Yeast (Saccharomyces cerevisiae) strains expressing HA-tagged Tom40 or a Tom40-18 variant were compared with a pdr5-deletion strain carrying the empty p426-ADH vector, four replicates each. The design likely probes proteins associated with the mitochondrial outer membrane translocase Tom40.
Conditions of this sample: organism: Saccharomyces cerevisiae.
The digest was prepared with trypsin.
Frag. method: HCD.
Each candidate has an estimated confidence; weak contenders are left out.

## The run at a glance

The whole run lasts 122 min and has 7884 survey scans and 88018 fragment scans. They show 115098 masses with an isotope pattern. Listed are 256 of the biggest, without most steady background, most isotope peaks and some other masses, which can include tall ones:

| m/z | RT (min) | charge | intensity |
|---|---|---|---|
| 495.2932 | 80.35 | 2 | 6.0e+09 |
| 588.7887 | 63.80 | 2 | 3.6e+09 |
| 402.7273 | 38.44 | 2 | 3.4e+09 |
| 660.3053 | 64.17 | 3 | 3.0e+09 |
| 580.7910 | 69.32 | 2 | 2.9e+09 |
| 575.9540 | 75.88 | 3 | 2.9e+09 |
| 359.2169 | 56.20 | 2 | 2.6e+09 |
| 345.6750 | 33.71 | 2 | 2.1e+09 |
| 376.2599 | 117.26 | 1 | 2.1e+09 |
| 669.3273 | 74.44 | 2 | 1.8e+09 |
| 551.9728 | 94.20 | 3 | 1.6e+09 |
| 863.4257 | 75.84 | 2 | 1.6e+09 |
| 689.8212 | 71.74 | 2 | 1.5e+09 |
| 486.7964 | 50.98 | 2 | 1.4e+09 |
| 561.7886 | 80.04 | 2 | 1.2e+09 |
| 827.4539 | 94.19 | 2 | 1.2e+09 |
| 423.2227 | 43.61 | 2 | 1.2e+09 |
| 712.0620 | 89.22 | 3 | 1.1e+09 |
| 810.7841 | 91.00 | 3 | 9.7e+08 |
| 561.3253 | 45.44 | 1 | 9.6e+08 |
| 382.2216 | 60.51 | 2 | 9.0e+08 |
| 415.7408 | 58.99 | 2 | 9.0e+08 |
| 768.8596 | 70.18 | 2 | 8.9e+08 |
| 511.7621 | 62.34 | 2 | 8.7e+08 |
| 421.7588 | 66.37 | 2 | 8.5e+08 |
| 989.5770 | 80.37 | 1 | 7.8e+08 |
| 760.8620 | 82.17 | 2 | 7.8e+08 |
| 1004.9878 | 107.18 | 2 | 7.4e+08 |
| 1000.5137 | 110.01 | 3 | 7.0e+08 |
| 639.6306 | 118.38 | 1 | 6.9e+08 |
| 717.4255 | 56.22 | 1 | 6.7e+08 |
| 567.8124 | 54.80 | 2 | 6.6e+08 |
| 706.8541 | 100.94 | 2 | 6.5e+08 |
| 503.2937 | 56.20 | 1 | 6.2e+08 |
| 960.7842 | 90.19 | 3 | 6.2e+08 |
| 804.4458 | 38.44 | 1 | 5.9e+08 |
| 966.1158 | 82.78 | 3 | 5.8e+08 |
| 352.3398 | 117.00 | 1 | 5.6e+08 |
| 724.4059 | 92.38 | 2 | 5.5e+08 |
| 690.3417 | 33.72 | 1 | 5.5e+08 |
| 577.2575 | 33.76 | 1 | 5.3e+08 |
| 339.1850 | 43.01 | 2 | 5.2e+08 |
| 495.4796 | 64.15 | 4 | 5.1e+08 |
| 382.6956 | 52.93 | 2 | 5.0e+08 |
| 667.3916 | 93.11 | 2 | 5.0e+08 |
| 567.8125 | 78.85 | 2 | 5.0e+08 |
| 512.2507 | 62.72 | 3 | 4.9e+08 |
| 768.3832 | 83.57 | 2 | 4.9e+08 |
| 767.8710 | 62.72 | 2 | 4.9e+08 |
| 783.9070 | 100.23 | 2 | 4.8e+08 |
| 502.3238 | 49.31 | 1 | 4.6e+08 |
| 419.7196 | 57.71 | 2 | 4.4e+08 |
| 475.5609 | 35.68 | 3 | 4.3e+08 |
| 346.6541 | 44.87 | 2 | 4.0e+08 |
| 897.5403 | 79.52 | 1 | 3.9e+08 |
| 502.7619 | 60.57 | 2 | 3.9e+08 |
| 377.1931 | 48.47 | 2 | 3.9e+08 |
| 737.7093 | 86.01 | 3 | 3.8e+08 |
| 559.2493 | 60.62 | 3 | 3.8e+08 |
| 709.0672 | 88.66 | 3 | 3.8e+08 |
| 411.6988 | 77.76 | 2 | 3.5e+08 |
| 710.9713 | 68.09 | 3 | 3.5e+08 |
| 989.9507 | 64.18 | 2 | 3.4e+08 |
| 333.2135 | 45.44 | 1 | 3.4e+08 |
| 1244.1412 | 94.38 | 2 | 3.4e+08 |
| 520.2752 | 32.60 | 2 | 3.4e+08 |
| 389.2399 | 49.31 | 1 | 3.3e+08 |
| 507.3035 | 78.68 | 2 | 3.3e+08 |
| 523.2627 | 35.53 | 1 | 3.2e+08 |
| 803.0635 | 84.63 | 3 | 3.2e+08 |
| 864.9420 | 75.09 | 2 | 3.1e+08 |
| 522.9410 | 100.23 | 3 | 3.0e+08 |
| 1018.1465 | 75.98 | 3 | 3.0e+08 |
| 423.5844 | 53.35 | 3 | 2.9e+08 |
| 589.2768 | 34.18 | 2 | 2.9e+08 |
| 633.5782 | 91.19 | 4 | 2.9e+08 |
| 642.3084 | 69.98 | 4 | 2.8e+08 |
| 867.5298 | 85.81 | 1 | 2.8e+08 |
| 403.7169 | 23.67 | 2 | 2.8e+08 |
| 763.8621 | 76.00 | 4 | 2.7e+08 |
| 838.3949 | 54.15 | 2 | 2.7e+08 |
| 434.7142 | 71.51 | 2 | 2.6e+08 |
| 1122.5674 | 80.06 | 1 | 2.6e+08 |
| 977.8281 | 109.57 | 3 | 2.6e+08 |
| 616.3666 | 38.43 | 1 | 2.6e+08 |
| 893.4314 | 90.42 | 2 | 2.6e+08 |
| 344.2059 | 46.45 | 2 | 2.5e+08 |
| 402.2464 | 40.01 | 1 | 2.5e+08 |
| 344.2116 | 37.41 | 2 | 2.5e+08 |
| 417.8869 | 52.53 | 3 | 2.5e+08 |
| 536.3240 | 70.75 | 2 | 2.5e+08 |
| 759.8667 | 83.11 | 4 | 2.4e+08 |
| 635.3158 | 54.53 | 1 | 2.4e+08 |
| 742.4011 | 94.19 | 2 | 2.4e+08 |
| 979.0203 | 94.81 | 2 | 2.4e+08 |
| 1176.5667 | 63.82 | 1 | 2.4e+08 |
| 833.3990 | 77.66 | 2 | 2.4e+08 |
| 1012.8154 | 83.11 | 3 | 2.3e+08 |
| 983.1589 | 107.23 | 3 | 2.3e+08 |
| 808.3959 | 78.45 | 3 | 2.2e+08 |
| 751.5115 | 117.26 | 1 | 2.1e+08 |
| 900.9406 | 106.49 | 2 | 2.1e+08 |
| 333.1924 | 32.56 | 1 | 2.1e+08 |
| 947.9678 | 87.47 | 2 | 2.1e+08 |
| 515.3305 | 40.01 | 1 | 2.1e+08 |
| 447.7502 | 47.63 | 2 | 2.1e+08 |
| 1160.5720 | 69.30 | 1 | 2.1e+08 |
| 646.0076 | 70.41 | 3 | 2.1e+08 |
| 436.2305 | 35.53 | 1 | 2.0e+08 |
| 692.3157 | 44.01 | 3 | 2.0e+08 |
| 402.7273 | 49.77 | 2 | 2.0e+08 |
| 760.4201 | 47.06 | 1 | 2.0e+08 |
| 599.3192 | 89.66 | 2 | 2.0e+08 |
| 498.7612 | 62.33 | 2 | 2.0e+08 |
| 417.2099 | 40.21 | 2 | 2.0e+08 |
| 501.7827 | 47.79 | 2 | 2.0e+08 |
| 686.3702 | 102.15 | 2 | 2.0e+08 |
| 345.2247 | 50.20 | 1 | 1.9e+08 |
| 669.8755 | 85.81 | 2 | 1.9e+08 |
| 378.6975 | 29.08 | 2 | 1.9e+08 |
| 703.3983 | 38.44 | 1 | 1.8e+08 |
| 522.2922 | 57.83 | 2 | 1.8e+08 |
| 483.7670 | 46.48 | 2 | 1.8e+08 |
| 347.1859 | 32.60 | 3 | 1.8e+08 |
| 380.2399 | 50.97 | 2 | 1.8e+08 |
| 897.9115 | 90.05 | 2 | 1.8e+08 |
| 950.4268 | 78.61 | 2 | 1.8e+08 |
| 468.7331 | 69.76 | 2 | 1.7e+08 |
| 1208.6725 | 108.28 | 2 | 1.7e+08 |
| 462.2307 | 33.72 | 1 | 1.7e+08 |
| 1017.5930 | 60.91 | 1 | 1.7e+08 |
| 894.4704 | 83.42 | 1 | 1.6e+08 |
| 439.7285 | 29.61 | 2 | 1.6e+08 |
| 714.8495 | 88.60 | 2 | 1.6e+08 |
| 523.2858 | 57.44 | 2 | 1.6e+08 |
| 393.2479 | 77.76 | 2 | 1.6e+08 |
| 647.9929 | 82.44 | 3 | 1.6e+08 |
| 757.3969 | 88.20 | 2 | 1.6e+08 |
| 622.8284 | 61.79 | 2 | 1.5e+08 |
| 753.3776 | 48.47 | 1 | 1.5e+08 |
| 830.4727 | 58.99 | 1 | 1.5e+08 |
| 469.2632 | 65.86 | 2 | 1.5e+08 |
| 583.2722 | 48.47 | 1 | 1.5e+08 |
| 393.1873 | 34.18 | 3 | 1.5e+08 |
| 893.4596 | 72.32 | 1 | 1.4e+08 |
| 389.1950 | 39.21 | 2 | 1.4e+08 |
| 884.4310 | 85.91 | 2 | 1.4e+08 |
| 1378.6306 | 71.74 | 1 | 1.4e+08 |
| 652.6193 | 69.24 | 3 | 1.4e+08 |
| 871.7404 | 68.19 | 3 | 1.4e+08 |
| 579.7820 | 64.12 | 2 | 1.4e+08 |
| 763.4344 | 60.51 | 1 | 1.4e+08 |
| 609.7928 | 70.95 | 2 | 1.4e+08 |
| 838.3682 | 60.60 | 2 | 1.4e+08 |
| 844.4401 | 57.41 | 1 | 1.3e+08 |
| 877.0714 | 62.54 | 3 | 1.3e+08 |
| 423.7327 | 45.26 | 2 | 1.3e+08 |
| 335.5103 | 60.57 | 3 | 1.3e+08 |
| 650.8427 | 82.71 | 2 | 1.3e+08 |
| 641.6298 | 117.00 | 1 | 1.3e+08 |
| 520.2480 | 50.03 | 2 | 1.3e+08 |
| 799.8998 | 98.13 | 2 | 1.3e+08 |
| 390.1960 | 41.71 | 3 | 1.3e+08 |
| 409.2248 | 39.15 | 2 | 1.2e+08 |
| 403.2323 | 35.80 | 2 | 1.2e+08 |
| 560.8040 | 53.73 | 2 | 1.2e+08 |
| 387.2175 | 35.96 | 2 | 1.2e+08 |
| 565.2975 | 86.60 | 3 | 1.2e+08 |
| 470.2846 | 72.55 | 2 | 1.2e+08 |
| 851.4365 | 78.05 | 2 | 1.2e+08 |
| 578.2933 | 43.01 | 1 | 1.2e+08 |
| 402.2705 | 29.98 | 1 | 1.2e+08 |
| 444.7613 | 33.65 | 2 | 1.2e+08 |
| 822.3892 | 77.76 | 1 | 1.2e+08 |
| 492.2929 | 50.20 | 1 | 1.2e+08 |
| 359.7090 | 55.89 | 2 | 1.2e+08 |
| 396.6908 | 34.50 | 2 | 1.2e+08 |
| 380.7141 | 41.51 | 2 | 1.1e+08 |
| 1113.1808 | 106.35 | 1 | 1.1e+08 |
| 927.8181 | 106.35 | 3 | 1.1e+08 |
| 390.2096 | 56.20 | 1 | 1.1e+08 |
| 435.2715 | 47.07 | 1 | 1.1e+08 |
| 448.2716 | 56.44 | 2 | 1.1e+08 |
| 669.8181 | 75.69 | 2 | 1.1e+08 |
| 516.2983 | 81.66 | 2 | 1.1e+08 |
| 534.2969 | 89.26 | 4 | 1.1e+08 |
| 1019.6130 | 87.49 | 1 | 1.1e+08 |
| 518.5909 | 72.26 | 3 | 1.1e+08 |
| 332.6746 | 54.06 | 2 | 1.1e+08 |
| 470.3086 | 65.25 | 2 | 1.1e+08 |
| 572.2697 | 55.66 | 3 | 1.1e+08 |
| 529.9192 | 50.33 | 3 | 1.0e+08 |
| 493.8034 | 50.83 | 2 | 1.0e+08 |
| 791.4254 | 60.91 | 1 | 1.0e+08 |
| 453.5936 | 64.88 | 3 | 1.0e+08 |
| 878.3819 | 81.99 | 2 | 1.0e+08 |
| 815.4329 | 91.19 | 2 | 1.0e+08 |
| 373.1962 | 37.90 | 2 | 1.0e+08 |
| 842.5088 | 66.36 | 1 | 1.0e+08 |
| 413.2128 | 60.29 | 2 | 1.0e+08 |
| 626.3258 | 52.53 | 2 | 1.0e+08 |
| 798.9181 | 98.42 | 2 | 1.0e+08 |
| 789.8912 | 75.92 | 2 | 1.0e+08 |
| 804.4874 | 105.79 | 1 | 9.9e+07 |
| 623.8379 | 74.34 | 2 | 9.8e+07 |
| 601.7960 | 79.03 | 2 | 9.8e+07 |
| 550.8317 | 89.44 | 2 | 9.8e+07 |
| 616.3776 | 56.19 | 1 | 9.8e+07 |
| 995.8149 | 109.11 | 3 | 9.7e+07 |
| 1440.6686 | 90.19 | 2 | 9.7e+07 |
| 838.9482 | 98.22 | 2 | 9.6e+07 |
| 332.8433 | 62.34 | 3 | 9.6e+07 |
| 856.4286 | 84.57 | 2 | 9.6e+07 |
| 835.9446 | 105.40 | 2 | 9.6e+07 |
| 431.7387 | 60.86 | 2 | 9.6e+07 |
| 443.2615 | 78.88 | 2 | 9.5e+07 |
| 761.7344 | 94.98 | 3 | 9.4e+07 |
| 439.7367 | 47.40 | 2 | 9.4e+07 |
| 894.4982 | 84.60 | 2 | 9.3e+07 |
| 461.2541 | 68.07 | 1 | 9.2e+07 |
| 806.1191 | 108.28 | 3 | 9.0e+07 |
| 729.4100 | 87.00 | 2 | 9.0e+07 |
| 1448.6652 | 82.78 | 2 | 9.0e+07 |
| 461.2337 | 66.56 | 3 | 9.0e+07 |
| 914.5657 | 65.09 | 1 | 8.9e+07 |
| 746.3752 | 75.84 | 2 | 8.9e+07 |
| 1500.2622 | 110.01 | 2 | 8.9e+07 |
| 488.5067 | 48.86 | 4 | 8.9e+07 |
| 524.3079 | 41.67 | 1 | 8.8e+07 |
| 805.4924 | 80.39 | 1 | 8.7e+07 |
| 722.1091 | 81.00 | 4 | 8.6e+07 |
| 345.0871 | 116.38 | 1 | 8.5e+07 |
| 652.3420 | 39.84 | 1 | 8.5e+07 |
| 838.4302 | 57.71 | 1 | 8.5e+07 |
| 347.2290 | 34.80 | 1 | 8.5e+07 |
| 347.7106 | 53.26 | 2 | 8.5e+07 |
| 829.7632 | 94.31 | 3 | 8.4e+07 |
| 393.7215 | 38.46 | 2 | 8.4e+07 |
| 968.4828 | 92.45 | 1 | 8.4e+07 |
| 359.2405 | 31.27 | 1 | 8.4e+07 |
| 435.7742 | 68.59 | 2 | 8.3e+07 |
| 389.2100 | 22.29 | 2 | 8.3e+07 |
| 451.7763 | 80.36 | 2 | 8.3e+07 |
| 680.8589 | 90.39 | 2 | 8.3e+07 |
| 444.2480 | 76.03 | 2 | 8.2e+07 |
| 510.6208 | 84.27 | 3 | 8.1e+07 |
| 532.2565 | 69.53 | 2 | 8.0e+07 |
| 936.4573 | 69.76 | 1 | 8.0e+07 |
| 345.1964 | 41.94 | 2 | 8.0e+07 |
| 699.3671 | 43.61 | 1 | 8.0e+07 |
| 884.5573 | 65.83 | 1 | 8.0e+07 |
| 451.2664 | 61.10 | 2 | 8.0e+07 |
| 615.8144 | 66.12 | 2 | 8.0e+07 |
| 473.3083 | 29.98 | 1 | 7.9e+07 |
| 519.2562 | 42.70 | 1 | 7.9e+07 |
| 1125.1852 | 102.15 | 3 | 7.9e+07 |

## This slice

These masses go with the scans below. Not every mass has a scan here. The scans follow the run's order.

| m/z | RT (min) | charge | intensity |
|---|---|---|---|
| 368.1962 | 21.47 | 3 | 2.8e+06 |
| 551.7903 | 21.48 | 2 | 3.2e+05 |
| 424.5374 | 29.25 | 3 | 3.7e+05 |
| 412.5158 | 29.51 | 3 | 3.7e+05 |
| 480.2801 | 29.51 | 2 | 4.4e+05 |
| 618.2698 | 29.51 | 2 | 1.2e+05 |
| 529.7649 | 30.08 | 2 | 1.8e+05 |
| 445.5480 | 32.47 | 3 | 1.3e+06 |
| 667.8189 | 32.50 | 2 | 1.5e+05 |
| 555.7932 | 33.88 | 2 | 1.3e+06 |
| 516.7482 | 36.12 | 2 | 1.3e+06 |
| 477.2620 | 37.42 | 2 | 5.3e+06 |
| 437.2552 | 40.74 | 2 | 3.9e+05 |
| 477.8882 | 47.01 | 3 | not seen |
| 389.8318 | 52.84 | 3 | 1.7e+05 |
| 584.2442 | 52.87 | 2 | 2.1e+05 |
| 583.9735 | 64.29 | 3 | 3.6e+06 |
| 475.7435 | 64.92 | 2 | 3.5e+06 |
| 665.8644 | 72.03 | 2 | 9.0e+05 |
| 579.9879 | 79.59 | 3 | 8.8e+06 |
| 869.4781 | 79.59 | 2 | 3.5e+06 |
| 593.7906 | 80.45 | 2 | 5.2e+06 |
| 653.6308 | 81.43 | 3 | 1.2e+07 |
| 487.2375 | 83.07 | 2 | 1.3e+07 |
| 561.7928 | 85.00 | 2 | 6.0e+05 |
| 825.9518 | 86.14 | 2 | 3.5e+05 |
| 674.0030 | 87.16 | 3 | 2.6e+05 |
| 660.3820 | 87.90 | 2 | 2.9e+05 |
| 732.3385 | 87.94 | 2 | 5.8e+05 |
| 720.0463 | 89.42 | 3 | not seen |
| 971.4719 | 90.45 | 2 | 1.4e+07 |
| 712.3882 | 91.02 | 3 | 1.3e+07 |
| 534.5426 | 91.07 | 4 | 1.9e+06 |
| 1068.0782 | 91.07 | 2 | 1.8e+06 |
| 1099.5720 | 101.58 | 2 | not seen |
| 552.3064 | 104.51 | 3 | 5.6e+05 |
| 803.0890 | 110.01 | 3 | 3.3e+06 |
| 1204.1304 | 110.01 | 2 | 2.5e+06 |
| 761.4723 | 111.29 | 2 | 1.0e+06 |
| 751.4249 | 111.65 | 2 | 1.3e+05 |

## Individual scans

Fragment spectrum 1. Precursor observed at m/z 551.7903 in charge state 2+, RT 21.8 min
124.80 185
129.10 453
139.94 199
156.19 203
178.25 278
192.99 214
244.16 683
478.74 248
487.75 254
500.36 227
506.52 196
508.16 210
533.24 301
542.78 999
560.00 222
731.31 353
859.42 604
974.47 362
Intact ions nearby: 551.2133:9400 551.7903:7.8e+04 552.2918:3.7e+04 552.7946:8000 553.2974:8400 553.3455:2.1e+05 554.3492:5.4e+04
Interpreted peaks:
ion	m/z
y2	244.16
y4	500.36
y8	974.47
y8 2+	487.75
b6	731.31
b7	859.42
b8 2+	478.74
y1-H2O	129.10
prec-H2O 2+	542.78
Leading candidate: KDEDDKKPK [99%]

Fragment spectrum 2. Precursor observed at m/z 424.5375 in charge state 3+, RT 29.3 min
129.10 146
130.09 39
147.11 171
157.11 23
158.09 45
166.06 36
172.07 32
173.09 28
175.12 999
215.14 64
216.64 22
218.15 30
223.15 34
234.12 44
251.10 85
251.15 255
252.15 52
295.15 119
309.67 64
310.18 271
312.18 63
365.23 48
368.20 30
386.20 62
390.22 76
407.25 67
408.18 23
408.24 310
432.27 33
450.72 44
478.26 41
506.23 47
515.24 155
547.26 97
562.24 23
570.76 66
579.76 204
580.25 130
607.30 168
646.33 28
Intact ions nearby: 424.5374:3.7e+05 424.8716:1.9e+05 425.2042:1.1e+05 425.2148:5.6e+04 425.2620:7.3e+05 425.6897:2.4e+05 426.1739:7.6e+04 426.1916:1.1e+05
Interpreted peaks:
ion	m/z
y1	175.12
y3	432.27
y3 2+	216.64
y6 2+	386.20
y7 2+	450.72
y8 2+	515.24
y9 2+	579.76
y1-H2O	157.11
y1-NH3	158.09
y8-H2O 2+	506.23
y9-H2O 2+	570.76
a2	215.14
Leading candidate: IEEESHDTRR [99%]

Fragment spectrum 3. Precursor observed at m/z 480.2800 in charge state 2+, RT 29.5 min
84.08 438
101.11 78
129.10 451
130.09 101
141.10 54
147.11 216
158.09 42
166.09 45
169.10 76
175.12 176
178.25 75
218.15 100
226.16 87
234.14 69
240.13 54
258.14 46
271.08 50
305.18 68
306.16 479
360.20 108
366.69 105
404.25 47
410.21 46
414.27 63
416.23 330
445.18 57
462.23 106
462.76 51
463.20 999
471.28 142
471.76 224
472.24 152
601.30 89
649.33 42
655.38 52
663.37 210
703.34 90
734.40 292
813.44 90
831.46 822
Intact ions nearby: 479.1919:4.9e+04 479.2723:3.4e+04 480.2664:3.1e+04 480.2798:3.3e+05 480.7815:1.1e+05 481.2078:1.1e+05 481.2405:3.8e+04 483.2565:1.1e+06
Interpreted peaks:
ion	m/z
y1	147.11
y2	218.15
y3	305.18
y4	404.25
y7	663.37
y8	734.40
y9	831.46
y9 2+	416.23
b2	226.16
b7	655.38
b9	813.44
y1-H2O	129.10
y1-NH3	130.09
a1	101.11
prec-H2O 2+	471.28
prec-NH3 2+	471.76
int. PA-CO	141.10
int. PA	169.10
K-NH3 immonium	84.08
Leading candidate: KPASATVSAK [99%]

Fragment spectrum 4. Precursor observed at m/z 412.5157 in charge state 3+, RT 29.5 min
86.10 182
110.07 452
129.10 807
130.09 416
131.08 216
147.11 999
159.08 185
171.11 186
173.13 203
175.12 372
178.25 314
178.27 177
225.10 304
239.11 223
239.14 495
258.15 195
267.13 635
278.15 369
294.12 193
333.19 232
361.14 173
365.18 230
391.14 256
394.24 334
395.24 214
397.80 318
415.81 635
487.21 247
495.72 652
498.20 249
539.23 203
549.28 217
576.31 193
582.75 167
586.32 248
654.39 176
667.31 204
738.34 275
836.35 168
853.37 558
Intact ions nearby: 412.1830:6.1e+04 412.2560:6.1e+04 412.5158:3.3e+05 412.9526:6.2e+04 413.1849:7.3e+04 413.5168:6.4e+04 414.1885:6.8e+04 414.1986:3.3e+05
Interpreted peaks:
ion	m/z
y1	147.11
y2	278.15
y3	365.18
y6	667.31
y7	738.34
y8	853.37
y9 2+	495.72
y10 2+	539.23
y11 2+	582.75
b2	159.08
b5	498.20
y1-H2O	129.10
y1-NH3	130.09
y8-NH3	836.35
y9-NH3 2+	487.21
a2	131.08
int. SH	225.10
H immonium	110.07
Leading candidate: ASSHDASNTSMK [99%]

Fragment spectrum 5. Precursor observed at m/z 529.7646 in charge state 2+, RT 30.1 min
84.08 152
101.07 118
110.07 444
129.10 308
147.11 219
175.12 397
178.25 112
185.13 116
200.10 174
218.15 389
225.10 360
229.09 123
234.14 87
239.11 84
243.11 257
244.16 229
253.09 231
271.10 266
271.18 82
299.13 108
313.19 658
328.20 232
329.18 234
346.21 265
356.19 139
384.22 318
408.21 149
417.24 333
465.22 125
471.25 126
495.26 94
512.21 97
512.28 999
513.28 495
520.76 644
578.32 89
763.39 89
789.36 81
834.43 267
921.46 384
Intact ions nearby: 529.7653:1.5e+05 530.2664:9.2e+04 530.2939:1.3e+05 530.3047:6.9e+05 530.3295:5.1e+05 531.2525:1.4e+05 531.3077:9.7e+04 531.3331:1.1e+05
Interpreted peaks:
ion	m/z
y1	147.11
y2	234.14
y4	408.21
y6	578.32
y8	763.39
y9	834.43
y10	921.46
b2	225.10
y1-H2O	129.10
prec-H2O 2+	520.76
int. NAG	243.11
int. AGLS	329.18
int. NAGL	356.19
K-NH3 immonium	84.08
H immonium	110.07
Leading candidate: HSANAGLSSSK [99%]

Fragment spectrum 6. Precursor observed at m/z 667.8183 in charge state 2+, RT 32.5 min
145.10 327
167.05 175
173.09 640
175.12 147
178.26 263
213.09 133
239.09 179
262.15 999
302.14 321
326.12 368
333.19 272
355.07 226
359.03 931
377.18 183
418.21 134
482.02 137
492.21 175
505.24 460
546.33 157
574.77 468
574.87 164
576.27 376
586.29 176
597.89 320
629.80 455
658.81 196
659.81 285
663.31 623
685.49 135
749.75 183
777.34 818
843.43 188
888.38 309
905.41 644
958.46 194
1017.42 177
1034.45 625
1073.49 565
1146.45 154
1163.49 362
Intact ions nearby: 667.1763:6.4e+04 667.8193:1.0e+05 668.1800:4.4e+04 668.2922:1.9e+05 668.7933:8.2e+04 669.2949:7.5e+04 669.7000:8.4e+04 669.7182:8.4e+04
Interpreted peaks:
ion	m/z
y1	175.12
y2	262.15
y3	377.18
y4	492.21
b5	586.29
b7	843.43
b8	958.46
b9	1073.49
y5-NH3 2+	302.14
prec-H2O 2+	658.81
Leading candidate: RNLSDEKN[+0.9840]DSR [99%]

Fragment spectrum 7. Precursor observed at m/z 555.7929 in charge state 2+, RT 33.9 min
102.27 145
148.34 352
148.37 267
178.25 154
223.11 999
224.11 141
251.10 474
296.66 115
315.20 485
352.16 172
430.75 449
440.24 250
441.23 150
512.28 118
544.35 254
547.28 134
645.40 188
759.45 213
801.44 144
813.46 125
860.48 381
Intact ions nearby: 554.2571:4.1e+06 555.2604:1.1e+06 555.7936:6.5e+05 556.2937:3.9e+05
Interpreted peaks:
ion	m/z
y5	547.28
y7	759.45
y8	860.48
y8 2+	430.75
b2	251.10
b3	352.16
a2	223.11
Leading candidate: YSTIVAVRDS [50%]; or none of these [50%]

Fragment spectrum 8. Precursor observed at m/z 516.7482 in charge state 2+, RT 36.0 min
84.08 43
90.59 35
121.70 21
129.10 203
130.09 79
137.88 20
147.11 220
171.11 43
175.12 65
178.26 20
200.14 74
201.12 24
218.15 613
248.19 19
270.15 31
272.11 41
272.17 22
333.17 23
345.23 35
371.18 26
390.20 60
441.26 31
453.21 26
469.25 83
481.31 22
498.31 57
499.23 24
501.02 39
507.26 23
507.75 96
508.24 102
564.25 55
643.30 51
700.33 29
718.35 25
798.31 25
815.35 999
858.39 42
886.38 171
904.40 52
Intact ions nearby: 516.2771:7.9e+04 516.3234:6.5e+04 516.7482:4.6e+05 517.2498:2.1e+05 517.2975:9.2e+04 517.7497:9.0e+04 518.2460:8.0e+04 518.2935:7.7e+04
Interpreted peaks:
ion	m/z
y1	147.11
y2	218.15
y3	333.17
y4	390.20
y5	564.25
b4	469.25
b5	643.30
b7	815.35
b8	886.38
y1-H2O	129.10
y1-NH3	130.09
y2-H2O	200.14
y2-NH3	201.12
b7-NH3	798.31
a4	441.26
a8	858.39
prec-H2O 2+	507.75
prec-NH3 2+	508.24
K-NH3 immonium	84.08
Leading candidate: [+42.0106]-RGNVC[+71.0371]GDAK [30%]; or none of these [70%]

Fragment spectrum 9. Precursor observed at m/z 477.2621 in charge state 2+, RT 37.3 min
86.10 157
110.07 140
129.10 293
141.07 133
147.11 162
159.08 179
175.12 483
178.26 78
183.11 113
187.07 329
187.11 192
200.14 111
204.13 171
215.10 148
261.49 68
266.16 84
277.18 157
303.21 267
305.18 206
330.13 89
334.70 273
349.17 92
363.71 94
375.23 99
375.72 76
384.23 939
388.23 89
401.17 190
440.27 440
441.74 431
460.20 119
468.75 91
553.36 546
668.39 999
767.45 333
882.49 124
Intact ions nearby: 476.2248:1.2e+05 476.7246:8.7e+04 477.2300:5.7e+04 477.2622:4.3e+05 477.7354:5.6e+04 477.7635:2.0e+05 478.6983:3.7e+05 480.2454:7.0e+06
Interpreted peaks:
ion	m/z
y1	175.12
y2	303.21
y3	440.27
y4	553.36
y4 2+	277.18
y5	668.39
y5 2+	334.70
y6	767.45
y6 2+	384.23
y7 2+	441.74
b2	187.07
b4	401.17
y6-H2O 2+	375.23
y6-NH3 2+	375.72
a2	159.08
prec-NH3 2+	468.75
int. DV-CO	187.11
int. DV	215.10
int. DVD	330.13
L/I immonium	86.10
H immonium	110.07
Leading candidate: ADVDLHKR [99%]

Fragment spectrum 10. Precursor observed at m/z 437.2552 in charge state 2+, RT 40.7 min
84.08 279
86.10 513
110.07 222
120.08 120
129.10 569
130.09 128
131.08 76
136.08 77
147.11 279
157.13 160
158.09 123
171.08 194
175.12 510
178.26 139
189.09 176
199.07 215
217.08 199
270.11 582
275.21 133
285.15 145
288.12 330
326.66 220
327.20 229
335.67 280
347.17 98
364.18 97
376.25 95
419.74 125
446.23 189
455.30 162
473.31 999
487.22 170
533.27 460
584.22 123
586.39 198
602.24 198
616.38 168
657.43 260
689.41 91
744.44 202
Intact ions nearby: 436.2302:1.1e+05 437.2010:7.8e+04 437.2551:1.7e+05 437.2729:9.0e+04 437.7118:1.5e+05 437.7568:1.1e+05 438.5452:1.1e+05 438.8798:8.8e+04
Interpreted peaks:
ion	m/z
y1	147.11
y2	275.21
y3	376.25
y4	473.31
y5	586.39
y6	657.43
b2	217.08
b3	288.12
y1-H2O	129.10
y1-NH3	130.09
y4-H2O	455.30
b2-H2O	199.07
b3-H2O	270.11
a2	189.09
int. PTK	327.20
K-NH3 immonium	84.08
L/I immonium	86.10
Leading candidate: N[+0.9840]TAIPTKK [98%]

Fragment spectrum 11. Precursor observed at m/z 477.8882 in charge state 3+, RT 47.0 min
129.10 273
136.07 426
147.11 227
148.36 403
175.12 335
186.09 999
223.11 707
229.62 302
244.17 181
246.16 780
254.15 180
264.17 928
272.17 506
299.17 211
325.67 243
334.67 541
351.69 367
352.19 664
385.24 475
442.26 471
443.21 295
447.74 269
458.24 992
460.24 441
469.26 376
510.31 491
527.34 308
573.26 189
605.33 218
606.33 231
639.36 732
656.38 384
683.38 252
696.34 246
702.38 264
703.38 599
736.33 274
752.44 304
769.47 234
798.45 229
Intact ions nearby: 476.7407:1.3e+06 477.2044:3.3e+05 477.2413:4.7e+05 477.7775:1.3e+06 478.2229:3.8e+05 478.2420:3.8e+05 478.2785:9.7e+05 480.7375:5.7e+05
Interpreted peaks:
ion	m/z
y1	175.12
y2	246.16
y4	458.24
y4 2+	229.62
y5	573.26
y6	736.33
Y immonium	136.07
Leading candidate: HKDESVYDPDAR [90%]

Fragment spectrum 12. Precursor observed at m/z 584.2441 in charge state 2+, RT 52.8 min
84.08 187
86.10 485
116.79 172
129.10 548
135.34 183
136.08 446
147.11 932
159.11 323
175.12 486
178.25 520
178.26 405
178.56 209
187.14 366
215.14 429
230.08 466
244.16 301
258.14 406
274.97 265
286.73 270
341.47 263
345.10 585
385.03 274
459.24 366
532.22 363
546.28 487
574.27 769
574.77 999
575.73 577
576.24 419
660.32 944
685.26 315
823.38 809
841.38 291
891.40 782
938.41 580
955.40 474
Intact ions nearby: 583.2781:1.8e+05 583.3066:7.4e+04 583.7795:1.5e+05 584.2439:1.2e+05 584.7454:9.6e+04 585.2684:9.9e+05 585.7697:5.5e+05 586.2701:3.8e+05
Interpreted peaks:
ion	m/z
y1	175.12
y3	459.24
y4	546.28
y5	660.32
y6	823.38
y7	938.41
b2	230.08
b3	345.10
prec-NH3 2+	575.73
Y immonium	136.08
Leading candidate: DNDYNSHFR [99%]

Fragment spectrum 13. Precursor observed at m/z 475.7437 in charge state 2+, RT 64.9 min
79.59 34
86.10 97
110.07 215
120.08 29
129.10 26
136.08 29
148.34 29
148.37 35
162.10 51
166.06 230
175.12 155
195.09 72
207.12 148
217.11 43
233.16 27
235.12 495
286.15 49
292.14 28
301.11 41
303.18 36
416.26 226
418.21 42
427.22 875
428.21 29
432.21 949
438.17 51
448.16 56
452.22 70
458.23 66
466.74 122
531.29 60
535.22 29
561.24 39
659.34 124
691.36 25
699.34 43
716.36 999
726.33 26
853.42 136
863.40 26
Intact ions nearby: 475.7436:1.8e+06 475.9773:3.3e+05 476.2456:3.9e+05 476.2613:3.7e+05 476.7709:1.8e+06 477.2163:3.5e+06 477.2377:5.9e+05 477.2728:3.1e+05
Interpreted peaks:
ion	m/z
y1	175.12
y2	303.18
y3	416.26
y4	531.29
y5	659.34
y6	716.36
y7	853.42
y7 2+	427.22
b2	235.12
b3	292.14
b5	535.22
y2-NH3	286.15
y6-NH3	699.34
y7-H2O 2+	418.21
b2-H2O	217.11
a2	207.12
prec-H2O 2+	466.74
int. HG	195.09
int. GQD	301.11
int. HGQD	438.17
L/I immonium	86.10
H immonium	110.07
Leading candidate: PHGQDIQR [99%]

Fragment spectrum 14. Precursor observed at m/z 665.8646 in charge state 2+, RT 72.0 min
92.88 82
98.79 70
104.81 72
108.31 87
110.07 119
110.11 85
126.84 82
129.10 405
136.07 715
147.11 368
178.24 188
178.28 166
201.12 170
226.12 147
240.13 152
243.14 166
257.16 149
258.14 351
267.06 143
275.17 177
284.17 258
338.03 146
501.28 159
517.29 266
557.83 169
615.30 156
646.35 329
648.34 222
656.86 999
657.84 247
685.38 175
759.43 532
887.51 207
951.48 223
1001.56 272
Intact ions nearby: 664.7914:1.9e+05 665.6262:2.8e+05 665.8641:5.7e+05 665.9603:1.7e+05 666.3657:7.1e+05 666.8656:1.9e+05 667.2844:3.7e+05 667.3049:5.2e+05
Interpreted peaks:
ion	m/z
y1	147.11
y2	275.17
y4	517.29
y5	646.35
y6	759.43
y7	887.51
y8	1001.56
y8 2+	501.28
y9 2+	557.83
b6	685.38
y1-H2O	129.10
y2-H2O	257.16
y2-NH3	258.14
prec-H2O 2+	656.86
int. SL	201.12
Leading candidate: ESLNKLELEQK [99%]

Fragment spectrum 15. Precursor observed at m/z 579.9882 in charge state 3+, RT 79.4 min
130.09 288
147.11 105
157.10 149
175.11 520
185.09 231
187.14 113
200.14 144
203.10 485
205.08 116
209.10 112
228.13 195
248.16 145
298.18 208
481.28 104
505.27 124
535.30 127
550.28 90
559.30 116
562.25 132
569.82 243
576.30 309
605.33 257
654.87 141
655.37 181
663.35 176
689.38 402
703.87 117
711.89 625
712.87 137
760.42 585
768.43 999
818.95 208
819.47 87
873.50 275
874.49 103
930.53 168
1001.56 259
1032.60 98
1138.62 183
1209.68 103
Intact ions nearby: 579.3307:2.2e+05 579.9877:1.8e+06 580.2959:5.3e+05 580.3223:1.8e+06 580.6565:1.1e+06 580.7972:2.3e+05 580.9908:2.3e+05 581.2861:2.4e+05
Interpreted peaks:
ion	m/z
y1	147.11
y2	248.16
y4	505.27
y5	576.30
y6	689.38
y7	760.42
y8	873.50
y9	1001.56
y10	1138.62
y10 2+	569.82
y11	1209.68
y11 2+	605.33
y12 2+	654.87
y13 2+	711.89
y14 2+	768.43
y15 2+	818.95
b2	203.10
y1-NH3	130.09
b2-H2O	185.09
b3-H2O	298.18
a2	175.11
int. LN-CO	200.14
int. AH	209.10
int. LN	228.13
y12 2+ isotope	655.37
Leading candidate: TTLNVAHQIALAEQTK [99%]

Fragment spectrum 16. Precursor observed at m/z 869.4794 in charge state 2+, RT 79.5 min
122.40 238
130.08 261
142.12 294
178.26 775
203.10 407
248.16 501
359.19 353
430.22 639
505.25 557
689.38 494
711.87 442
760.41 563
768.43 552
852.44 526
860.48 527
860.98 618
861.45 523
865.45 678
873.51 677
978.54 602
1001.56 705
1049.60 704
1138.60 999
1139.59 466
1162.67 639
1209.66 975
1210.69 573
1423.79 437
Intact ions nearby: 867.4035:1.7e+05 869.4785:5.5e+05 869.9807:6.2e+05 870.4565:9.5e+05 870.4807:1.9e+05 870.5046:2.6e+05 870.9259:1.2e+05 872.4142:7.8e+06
Same neutral mass as scan 15, at another charge and at about the same time. The peaks in common include that scan's y2, y6, y7, y8, y9, y10, y11 and y14 2+.
Interpreted peaks:
ion	m/z
y2	248.16
y4	505.25
y6	689.38
y7	760.41
y8	873.51
y9	1001.56
y10	1138.60
y11	1209.66
y14 2+	768.43
b2	203.10
b4	430.22
b8	865.45
b9	978.54
b11	1162.67
y1-NH3	130.08
y3-NH3	359.19
prec-H2O 2+	860.48
prec-NH3 2+	860.98
Leading candidate: TTLNVAHQIALAEQTK [99%]

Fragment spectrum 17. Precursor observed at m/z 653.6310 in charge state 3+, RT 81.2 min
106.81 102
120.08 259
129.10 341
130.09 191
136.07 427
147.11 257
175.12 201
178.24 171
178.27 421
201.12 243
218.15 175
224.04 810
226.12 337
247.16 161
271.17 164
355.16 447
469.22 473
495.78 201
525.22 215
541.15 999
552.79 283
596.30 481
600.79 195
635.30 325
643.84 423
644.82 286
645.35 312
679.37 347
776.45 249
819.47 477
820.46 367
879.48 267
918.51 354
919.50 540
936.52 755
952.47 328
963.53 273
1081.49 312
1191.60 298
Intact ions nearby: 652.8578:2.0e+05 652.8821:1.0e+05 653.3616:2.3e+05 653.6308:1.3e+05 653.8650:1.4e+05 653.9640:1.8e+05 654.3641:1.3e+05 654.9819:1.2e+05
Interpreted peaks: none made
Leading candidate: none found

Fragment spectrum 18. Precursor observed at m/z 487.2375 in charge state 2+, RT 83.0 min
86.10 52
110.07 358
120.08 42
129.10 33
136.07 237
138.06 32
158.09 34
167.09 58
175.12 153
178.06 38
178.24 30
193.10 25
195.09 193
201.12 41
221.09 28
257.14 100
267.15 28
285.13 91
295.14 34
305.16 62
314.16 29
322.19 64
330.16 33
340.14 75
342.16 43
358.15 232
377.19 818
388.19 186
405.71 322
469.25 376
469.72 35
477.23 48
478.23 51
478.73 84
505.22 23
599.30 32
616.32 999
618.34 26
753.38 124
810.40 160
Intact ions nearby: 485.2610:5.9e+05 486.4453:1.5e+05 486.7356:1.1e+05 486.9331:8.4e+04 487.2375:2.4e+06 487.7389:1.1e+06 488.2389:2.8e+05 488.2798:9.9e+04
Interpreted peaks:
ion	m/z
y1	175.12
y2	322.19
y3	469.25
y4	616.32
y5	753.38
y5 2+	377.19
y6	810.40
y6 2+	405.71
b2	221.09
b3	358.15
b4	505.22
y1-NH3	158.09
y2-NH3	305.16
y4-NH3	599.30
b3-H2O	340.14
a2	193.10
prec-H2O 2+	478.23
int. GH-CO	167.09
int. GH	195.09
int. HF-CO	257.14
int. FF-CO	267.15
int. HF	285.13
int. FF	295.14
int. GHF	342.16
H immonium	110.07
F immonium	120.08
Y immonium	136.07
Leading candidate: YGHFFFR [99%]

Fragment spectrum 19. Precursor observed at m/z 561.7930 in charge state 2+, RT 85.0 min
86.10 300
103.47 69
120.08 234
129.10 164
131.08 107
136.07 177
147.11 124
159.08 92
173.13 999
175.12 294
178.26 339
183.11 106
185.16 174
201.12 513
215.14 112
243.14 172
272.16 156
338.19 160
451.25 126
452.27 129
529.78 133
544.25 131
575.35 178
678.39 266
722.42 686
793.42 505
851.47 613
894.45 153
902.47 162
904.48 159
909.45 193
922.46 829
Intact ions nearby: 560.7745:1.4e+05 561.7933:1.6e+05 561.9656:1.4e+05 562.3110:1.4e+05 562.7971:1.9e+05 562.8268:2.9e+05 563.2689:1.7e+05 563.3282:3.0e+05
Interpreted peaks:
ion	m/z
y1	175.12
y2	338.19
y5	678.39
y6	793.42
y7	922.46
b2	201.12
b2-H2O	183.11
a2	173.13
int. LE-CO	215.14
int. LE	243.14
L/I immonium	86.10
Y immonium	136.07
Leading candidate: SLEDLNLYR [90%]

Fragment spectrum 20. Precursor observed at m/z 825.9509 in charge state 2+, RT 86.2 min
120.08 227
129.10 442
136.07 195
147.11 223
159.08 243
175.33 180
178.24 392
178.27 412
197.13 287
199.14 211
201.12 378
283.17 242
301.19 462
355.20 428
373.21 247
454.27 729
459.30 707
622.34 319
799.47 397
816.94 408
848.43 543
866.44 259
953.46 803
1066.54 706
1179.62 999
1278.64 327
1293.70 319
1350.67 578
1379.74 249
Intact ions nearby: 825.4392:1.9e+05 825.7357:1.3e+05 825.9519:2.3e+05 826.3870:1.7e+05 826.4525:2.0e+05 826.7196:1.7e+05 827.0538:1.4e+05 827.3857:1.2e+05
Interpreted peaks:
ion	m/z
y1	147.11
y4	459.30
y5	622.34
y8	953.46
y9	1066.54
y10	1179.62
y12	1379.74
b2	159.08
b4	373.21
y1-H2O	129.10
y7-H2O	848.43
b4-H2O	355.20
b5-H2O	454.27
prec-H2O 2+	816.94
int. TV	201.12
Y immonium	136.07
Leading candidate: SALTVIISEDYPSKK [99%]

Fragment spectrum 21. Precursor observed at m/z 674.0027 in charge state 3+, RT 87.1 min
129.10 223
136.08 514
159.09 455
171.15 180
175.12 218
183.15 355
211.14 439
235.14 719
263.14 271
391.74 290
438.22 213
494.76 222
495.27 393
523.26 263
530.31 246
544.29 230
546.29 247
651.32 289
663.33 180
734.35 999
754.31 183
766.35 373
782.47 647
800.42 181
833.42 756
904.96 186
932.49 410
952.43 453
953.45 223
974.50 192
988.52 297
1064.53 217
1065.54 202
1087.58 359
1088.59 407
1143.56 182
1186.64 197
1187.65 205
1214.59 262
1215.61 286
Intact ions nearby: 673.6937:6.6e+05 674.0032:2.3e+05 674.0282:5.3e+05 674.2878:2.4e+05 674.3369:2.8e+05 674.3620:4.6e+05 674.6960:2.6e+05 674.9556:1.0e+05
Interpreted peaks:
ion	m/z
y1	175.12
y6	782.47
y6 2+	391.74
y9	1143.56
y10	1214.59
b2	263.14
a2	235.14
int. PHFI	495.27
Y immonium	136.08
Leading candidate: YVTTNVQAMDDPHFILR [90%]
Probable second peptide in the scan: KDSEFM[+15.9949]WEWDQGYQR/3 at m/z 674.29, with y4 523.26, y5 651.32, b6 754.31, y6 766.35, y7 952.43

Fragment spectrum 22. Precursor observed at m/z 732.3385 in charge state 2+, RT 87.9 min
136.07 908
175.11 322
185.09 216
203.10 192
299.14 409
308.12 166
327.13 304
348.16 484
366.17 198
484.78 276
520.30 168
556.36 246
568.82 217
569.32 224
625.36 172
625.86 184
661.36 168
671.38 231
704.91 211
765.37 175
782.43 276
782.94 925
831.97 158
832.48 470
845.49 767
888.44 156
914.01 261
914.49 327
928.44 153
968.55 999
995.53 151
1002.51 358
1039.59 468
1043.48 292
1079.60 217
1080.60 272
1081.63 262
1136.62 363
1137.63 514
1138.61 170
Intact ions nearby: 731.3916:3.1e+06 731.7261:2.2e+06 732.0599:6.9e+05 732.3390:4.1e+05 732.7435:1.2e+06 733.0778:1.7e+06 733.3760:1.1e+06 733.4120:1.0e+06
Interpreted peaks:
ion	m/z
y7	765.37
y8	928.44
y9	1043.48
b3	308.12
Y immonium	136.07
Leading candidate: YGSLDYAEEAFAK [90%]

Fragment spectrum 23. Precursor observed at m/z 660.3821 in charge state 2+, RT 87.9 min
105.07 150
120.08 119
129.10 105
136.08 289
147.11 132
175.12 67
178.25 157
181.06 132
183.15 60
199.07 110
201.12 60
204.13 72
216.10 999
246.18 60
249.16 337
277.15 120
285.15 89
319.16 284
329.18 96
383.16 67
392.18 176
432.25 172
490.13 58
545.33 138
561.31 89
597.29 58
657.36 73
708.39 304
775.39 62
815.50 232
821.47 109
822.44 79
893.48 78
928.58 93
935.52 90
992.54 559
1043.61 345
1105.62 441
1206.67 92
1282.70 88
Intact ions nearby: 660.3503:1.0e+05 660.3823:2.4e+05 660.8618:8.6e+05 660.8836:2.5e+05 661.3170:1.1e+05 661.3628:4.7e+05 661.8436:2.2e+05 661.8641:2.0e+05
Interpreted peaks:
ion	m/z
y1	147.11
y2	246.18
y7	815.50
y8	928.58
y9	1043.61
y10	1206.67
b2	277.15
b3	392.18
y1-H2O	129.10
a2	249.16
int. LSQ	329.18
Y immonium	136.08
Leading candidate: IYDLSQQILVK [99%]

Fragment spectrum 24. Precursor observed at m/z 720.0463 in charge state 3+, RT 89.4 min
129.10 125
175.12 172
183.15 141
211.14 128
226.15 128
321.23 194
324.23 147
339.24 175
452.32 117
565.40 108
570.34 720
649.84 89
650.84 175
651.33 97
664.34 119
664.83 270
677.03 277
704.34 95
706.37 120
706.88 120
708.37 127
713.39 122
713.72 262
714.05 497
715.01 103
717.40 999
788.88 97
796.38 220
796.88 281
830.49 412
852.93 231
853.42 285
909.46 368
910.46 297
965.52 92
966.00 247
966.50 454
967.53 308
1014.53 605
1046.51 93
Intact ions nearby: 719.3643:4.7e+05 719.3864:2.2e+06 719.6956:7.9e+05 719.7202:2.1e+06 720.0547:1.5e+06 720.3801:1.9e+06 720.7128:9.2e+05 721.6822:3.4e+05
Interpreted peaks:
ion	m/z
y1	175.12
y5	570.34
y6	717.40
y7	830.49
y8	967.53
y16 2+	910.46
b2	226.15
b3	339.24
b4	452.32
b5	565.40
b12 2+	664.83
b3-H2O	321.23
prec-H2O 3+	714.05
int. PI-CO	183.15
int. PI	211.14
int. PIL	324.23
Leading candidate: KPILISAAEEDHIFPANLR and an aluminium ion in place of three protons (+23.958 Da), position not fixed by the fragments [90%]

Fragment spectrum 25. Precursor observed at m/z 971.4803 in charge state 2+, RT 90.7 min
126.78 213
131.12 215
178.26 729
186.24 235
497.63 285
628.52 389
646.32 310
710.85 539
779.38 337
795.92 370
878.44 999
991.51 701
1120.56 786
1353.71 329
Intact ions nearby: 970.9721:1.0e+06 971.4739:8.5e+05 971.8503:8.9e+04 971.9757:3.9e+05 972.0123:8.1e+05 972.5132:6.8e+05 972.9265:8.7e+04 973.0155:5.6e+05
Interpreted peaks:
ion	m/z
y7	878.44
y9	1120.56
Leading candidate: KFQESNSEILWSPYGR isolated at M+1 [50%]; or none of these [50%]

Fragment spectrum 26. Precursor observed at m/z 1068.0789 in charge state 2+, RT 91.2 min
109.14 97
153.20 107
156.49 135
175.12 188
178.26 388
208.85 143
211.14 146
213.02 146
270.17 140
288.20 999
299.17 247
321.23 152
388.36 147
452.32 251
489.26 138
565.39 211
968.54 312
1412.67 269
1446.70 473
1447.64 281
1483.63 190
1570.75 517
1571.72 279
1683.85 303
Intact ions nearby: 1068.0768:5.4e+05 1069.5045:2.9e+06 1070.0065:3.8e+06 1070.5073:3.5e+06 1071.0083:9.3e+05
Interpreted peaks:
ion	m/z
y1	175.12
y2	288.20
y8	968.54
y12	1412.67
y14	1570.75
y15	1683.85
b4	452.32
b3-H2O	321.23
int. PI	211.14
Leading candidate: KPILISAAEEDHIFPAN[+0.9840]LR [90%]

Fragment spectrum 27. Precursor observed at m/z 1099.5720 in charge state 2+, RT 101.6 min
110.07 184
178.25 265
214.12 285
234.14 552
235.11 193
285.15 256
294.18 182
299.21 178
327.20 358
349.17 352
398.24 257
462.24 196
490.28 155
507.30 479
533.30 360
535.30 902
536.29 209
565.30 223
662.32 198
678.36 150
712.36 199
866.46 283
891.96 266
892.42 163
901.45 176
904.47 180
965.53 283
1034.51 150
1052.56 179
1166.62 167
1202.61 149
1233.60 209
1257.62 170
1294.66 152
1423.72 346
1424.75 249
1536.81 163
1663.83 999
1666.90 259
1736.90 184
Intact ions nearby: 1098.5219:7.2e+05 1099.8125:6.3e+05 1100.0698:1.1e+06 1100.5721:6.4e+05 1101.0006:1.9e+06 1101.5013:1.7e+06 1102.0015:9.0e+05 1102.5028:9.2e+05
Interpreted peaks:
ion	m/z
y2	234.14
y3	349.17
y5	533.30
y6	662.32
y8	904.47
y11	1233.60
y15	1663.83
b3	214.12
b4	327.20
b5	398.24
b6	535.30
b9	866.46
b10	965.53
b11	1052.56
b13	1294.66
b14	1423.72
b14 2+	712.36
b15	1536.81
b17	1736.90
y16-H2O 2+	891.96
y16-NH3 2+	892.42
a4	299.21
a6	507.30
H immonium	110.07
Leading candidate: AAAIAHPSFVSIEEIEAIDSK [99%]

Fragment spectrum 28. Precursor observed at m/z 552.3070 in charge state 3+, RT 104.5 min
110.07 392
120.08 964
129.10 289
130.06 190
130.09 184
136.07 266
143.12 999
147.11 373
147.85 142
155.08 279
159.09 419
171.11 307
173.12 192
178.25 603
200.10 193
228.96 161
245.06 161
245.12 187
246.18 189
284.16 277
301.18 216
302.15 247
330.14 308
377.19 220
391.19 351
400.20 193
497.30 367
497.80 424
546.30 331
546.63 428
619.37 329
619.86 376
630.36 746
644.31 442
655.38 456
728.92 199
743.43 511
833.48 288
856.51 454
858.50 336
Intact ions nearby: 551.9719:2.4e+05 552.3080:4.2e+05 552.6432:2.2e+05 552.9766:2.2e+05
Interpreted peaks:
ion	m/z
y1	147.11
y2	246.18
y5	630.36
y6	743.43
y7	856.51
y8 2+	497.30
y10 2+	619.37
b2	200.10
b7 2+	400.20
y1-H2O	129.10
y1-NH3	130.09
b3-NH3	330.14
b6-H2O	644.31
b7-H2O 2+	391.19
prec-H2O 3+	546.30
prec-NH3 3+	546.63
H immonium	110.07
F immonium	120.08
W immonium	159.09
y8 2+ isotope	497.80
Leading candidate: QAFAPFHLLPTWVK [99%]

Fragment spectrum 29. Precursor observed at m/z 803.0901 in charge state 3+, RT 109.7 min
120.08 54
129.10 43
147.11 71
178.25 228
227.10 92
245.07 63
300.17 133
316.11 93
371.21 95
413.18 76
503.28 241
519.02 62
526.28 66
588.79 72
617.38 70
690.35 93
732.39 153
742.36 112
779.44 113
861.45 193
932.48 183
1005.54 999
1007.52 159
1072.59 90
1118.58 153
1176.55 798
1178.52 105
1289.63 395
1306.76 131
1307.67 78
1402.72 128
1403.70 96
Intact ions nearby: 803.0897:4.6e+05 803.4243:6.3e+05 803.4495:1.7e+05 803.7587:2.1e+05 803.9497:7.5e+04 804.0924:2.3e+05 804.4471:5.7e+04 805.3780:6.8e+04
Interpreted peaks:
ion	m/z
y1	147.11
y6	779.44
y8	1005.54
y8 2+	503.28
b5	617.38
b6	732.39
b7	861.45
b8	932.48
b10	1176.55
b10 2+	588.79
b11	1289.63
b12	1402.72
y1-H2O	129.10
b2-NH3 2+	120.08
int. PE	227.10
int. WL	300.17
Leading candidate: RVFITDEAEDLIPEWLSFVK [90%]

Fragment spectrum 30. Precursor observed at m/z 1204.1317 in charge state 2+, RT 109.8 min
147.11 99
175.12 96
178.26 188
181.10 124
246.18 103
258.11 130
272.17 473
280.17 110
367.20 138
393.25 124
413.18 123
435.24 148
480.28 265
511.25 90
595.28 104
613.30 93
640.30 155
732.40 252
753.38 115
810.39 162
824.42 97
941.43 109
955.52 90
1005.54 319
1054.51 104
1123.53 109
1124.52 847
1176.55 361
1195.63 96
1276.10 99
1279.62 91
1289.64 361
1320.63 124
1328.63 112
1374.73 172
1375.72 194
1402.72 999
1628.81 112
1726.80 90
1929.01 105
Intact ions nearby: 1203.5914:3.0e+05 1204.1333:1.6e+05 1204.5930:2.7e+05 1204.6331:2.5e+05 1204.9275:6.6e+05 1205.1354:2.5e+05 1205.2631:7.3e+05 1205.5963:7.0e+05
The same neutral mass as scan 29, in a different charge state and at about the same time. The peaks in common include that scan's b6, b10, b11, b12, y1 and y8.
Interpreted peaks:
ion	m/z
y1	147.11
y2	246.18
y3	393.25
y4	480.28
y8	1005.54
b6	732.40
b10	1176.55
b11	1289.64
b12	1402.72
b14	1628.81
a12	1374.73
prec-NH3 2+	1195.63
int. PEW	413.18
int. PEWLS	613.30
a12 isotope	1375.72
Leading candidate: RVFITDEAEDLIPEWLSFVK [90%]

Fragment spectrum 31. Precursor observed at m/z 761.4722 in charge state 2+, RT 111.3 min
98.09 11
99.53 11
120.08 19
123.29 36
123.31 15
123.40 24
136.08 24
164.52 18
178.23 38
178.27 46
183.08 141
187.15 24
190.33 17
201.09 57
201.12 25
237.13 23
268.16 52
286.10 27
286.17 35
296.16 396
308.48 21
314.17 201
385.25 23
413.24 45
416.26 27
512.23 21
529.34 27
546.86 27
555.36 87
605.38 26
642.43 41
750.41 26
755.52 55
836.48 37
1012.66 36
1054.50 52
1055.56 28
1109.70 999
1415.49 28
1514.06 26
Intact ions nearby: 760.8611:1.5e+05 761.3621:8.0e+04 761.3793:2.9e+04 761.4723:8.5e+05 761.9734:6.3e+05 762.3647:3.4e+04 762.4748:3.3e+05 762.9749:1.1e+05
Interpreted peaks: none made
Leading candidate: no reliable match

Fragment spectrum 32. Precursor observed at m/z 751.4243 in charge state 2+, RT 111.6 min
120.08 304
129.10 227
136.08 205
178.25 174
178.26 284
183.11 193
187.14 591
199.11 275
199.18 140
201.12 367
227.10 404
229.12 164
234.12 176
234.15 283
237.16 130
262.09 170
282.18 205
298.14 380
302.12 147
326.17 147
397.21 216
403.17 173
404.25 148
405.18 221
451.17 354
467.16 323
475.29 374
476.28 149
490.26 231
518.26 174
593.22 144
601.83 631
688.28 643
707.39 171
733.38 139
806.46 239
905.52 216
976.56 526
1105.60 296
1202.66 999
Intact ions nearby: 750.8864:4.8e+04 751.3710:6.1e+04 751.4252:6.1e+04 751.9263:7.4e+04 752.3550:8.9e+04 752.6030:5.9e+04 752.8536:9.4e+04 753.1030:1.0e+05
Interpreted peaks:
ion	m/z
y5	707.39
y6	806.46
y7	905.52
y8	976.56
y9	1105.60
y10	1202.66
y10 2+	601.83
b2	201.12
y1-H2O	129.10
b2-H2O	183.11
b3-H2O	282.18
int. PEA	298.14
int. VPE	326.17
int. VPEA	397.21
F immonium	120.08
Leading candidate: ISVPEAVVNWLFK [99%]

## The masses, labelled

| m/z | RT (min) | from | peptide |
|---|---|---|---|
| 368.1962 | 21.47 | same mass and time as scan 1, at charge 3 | KDEDDKKPK |
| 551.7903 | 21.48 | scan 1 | KDEDDKKPK |
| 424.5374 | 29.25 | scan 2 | IEEESHDTRR |
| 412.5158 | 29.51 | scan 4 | ASSHDASNTSMK |
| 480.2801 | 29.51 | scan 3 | KPASATVSAK |
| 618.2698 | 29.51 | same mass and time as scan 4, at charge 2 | ASSHDASNTSMK |
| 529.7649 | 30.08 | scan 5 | HSANAGLSSSK |
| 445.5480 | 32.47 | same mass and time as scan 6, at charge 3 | RNLSDEKN[+0.9840]DSR |
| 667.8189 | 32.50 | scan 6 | RNLSDEKN[+0.9840]DSR |
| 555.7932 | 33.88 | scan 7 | YSTIVAVRDS (uncertain) |
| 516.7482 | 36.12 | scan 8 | [+42.0106]-RGNVC[+71.0371]GDAK (only a guess) |
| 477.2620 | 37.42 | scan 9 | ADVDLHKR |
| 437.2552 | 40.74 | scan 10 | N[+0.9840]TAIPTKK |
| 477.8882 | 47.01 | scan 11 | HKDESVYDPDAR |
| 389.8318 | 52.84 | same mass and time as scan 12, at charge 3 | DNDYNSHFR |
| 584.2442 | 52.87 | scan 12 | DNDYNSHFR |
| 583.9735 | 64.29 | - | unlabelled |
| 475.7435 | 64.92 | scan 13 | PHGQDIQR |
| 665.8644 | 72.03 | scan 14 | ESLNKLELEQK |
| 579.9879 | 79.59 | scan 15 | TTLNVAHQIALAEQTK |
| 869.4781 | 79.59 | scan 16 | TTLNVAHQIALAEQTK |
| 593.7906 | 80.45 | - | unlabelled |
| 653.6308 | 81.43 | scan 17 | unlabelled |
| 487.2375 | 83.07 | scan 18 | YGHFFFR |
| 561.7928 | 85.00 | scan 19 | SLEDLNLYR |
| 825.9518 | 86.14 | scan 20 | SALTVIISEDYPSKK |
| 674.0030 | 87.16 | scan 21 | YVTTNVQAMDDPHFILR |
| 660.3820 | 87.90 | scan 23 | IYDLSQQILVK |
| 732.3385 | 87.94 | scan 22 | YGSLDYAEEAFAK |
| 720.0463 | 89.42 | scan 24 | KPILISAAEEDHIFPANLR, carrying an aluminium ion in place of three protons (+23.958 Da) at an undetermined site |
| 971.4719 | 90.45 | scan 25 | KFQESNSEILWSPYGR isolated at M+1 (only a guess) |
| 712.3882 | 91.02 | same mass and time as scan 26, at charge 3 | KPILISAAEEDHIFPAN[+0.9840]LR |
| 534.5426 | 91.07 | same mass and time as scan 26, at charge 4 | KPILISAAEEDHIFPAN[+0.9840]LR |
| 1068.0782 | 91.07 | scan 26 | KPILISAAEEDHIFPAN[+0.9840]LR |
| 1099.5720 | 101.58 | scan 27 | AAAIAHPSFVSIEEIEAIDSK |
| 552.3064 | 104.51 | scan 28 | QAFAPFHLLPTWVK |
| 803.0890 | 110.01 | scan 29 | RVFITDEAEDLIPEWLSFVK |
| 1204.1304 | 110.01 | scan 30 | RVFITDEAEDLIPEWLSFVK |
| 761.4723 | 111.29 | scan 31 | unlabelled |
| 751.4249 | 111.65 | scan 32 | ISVPEAVVNWLFK |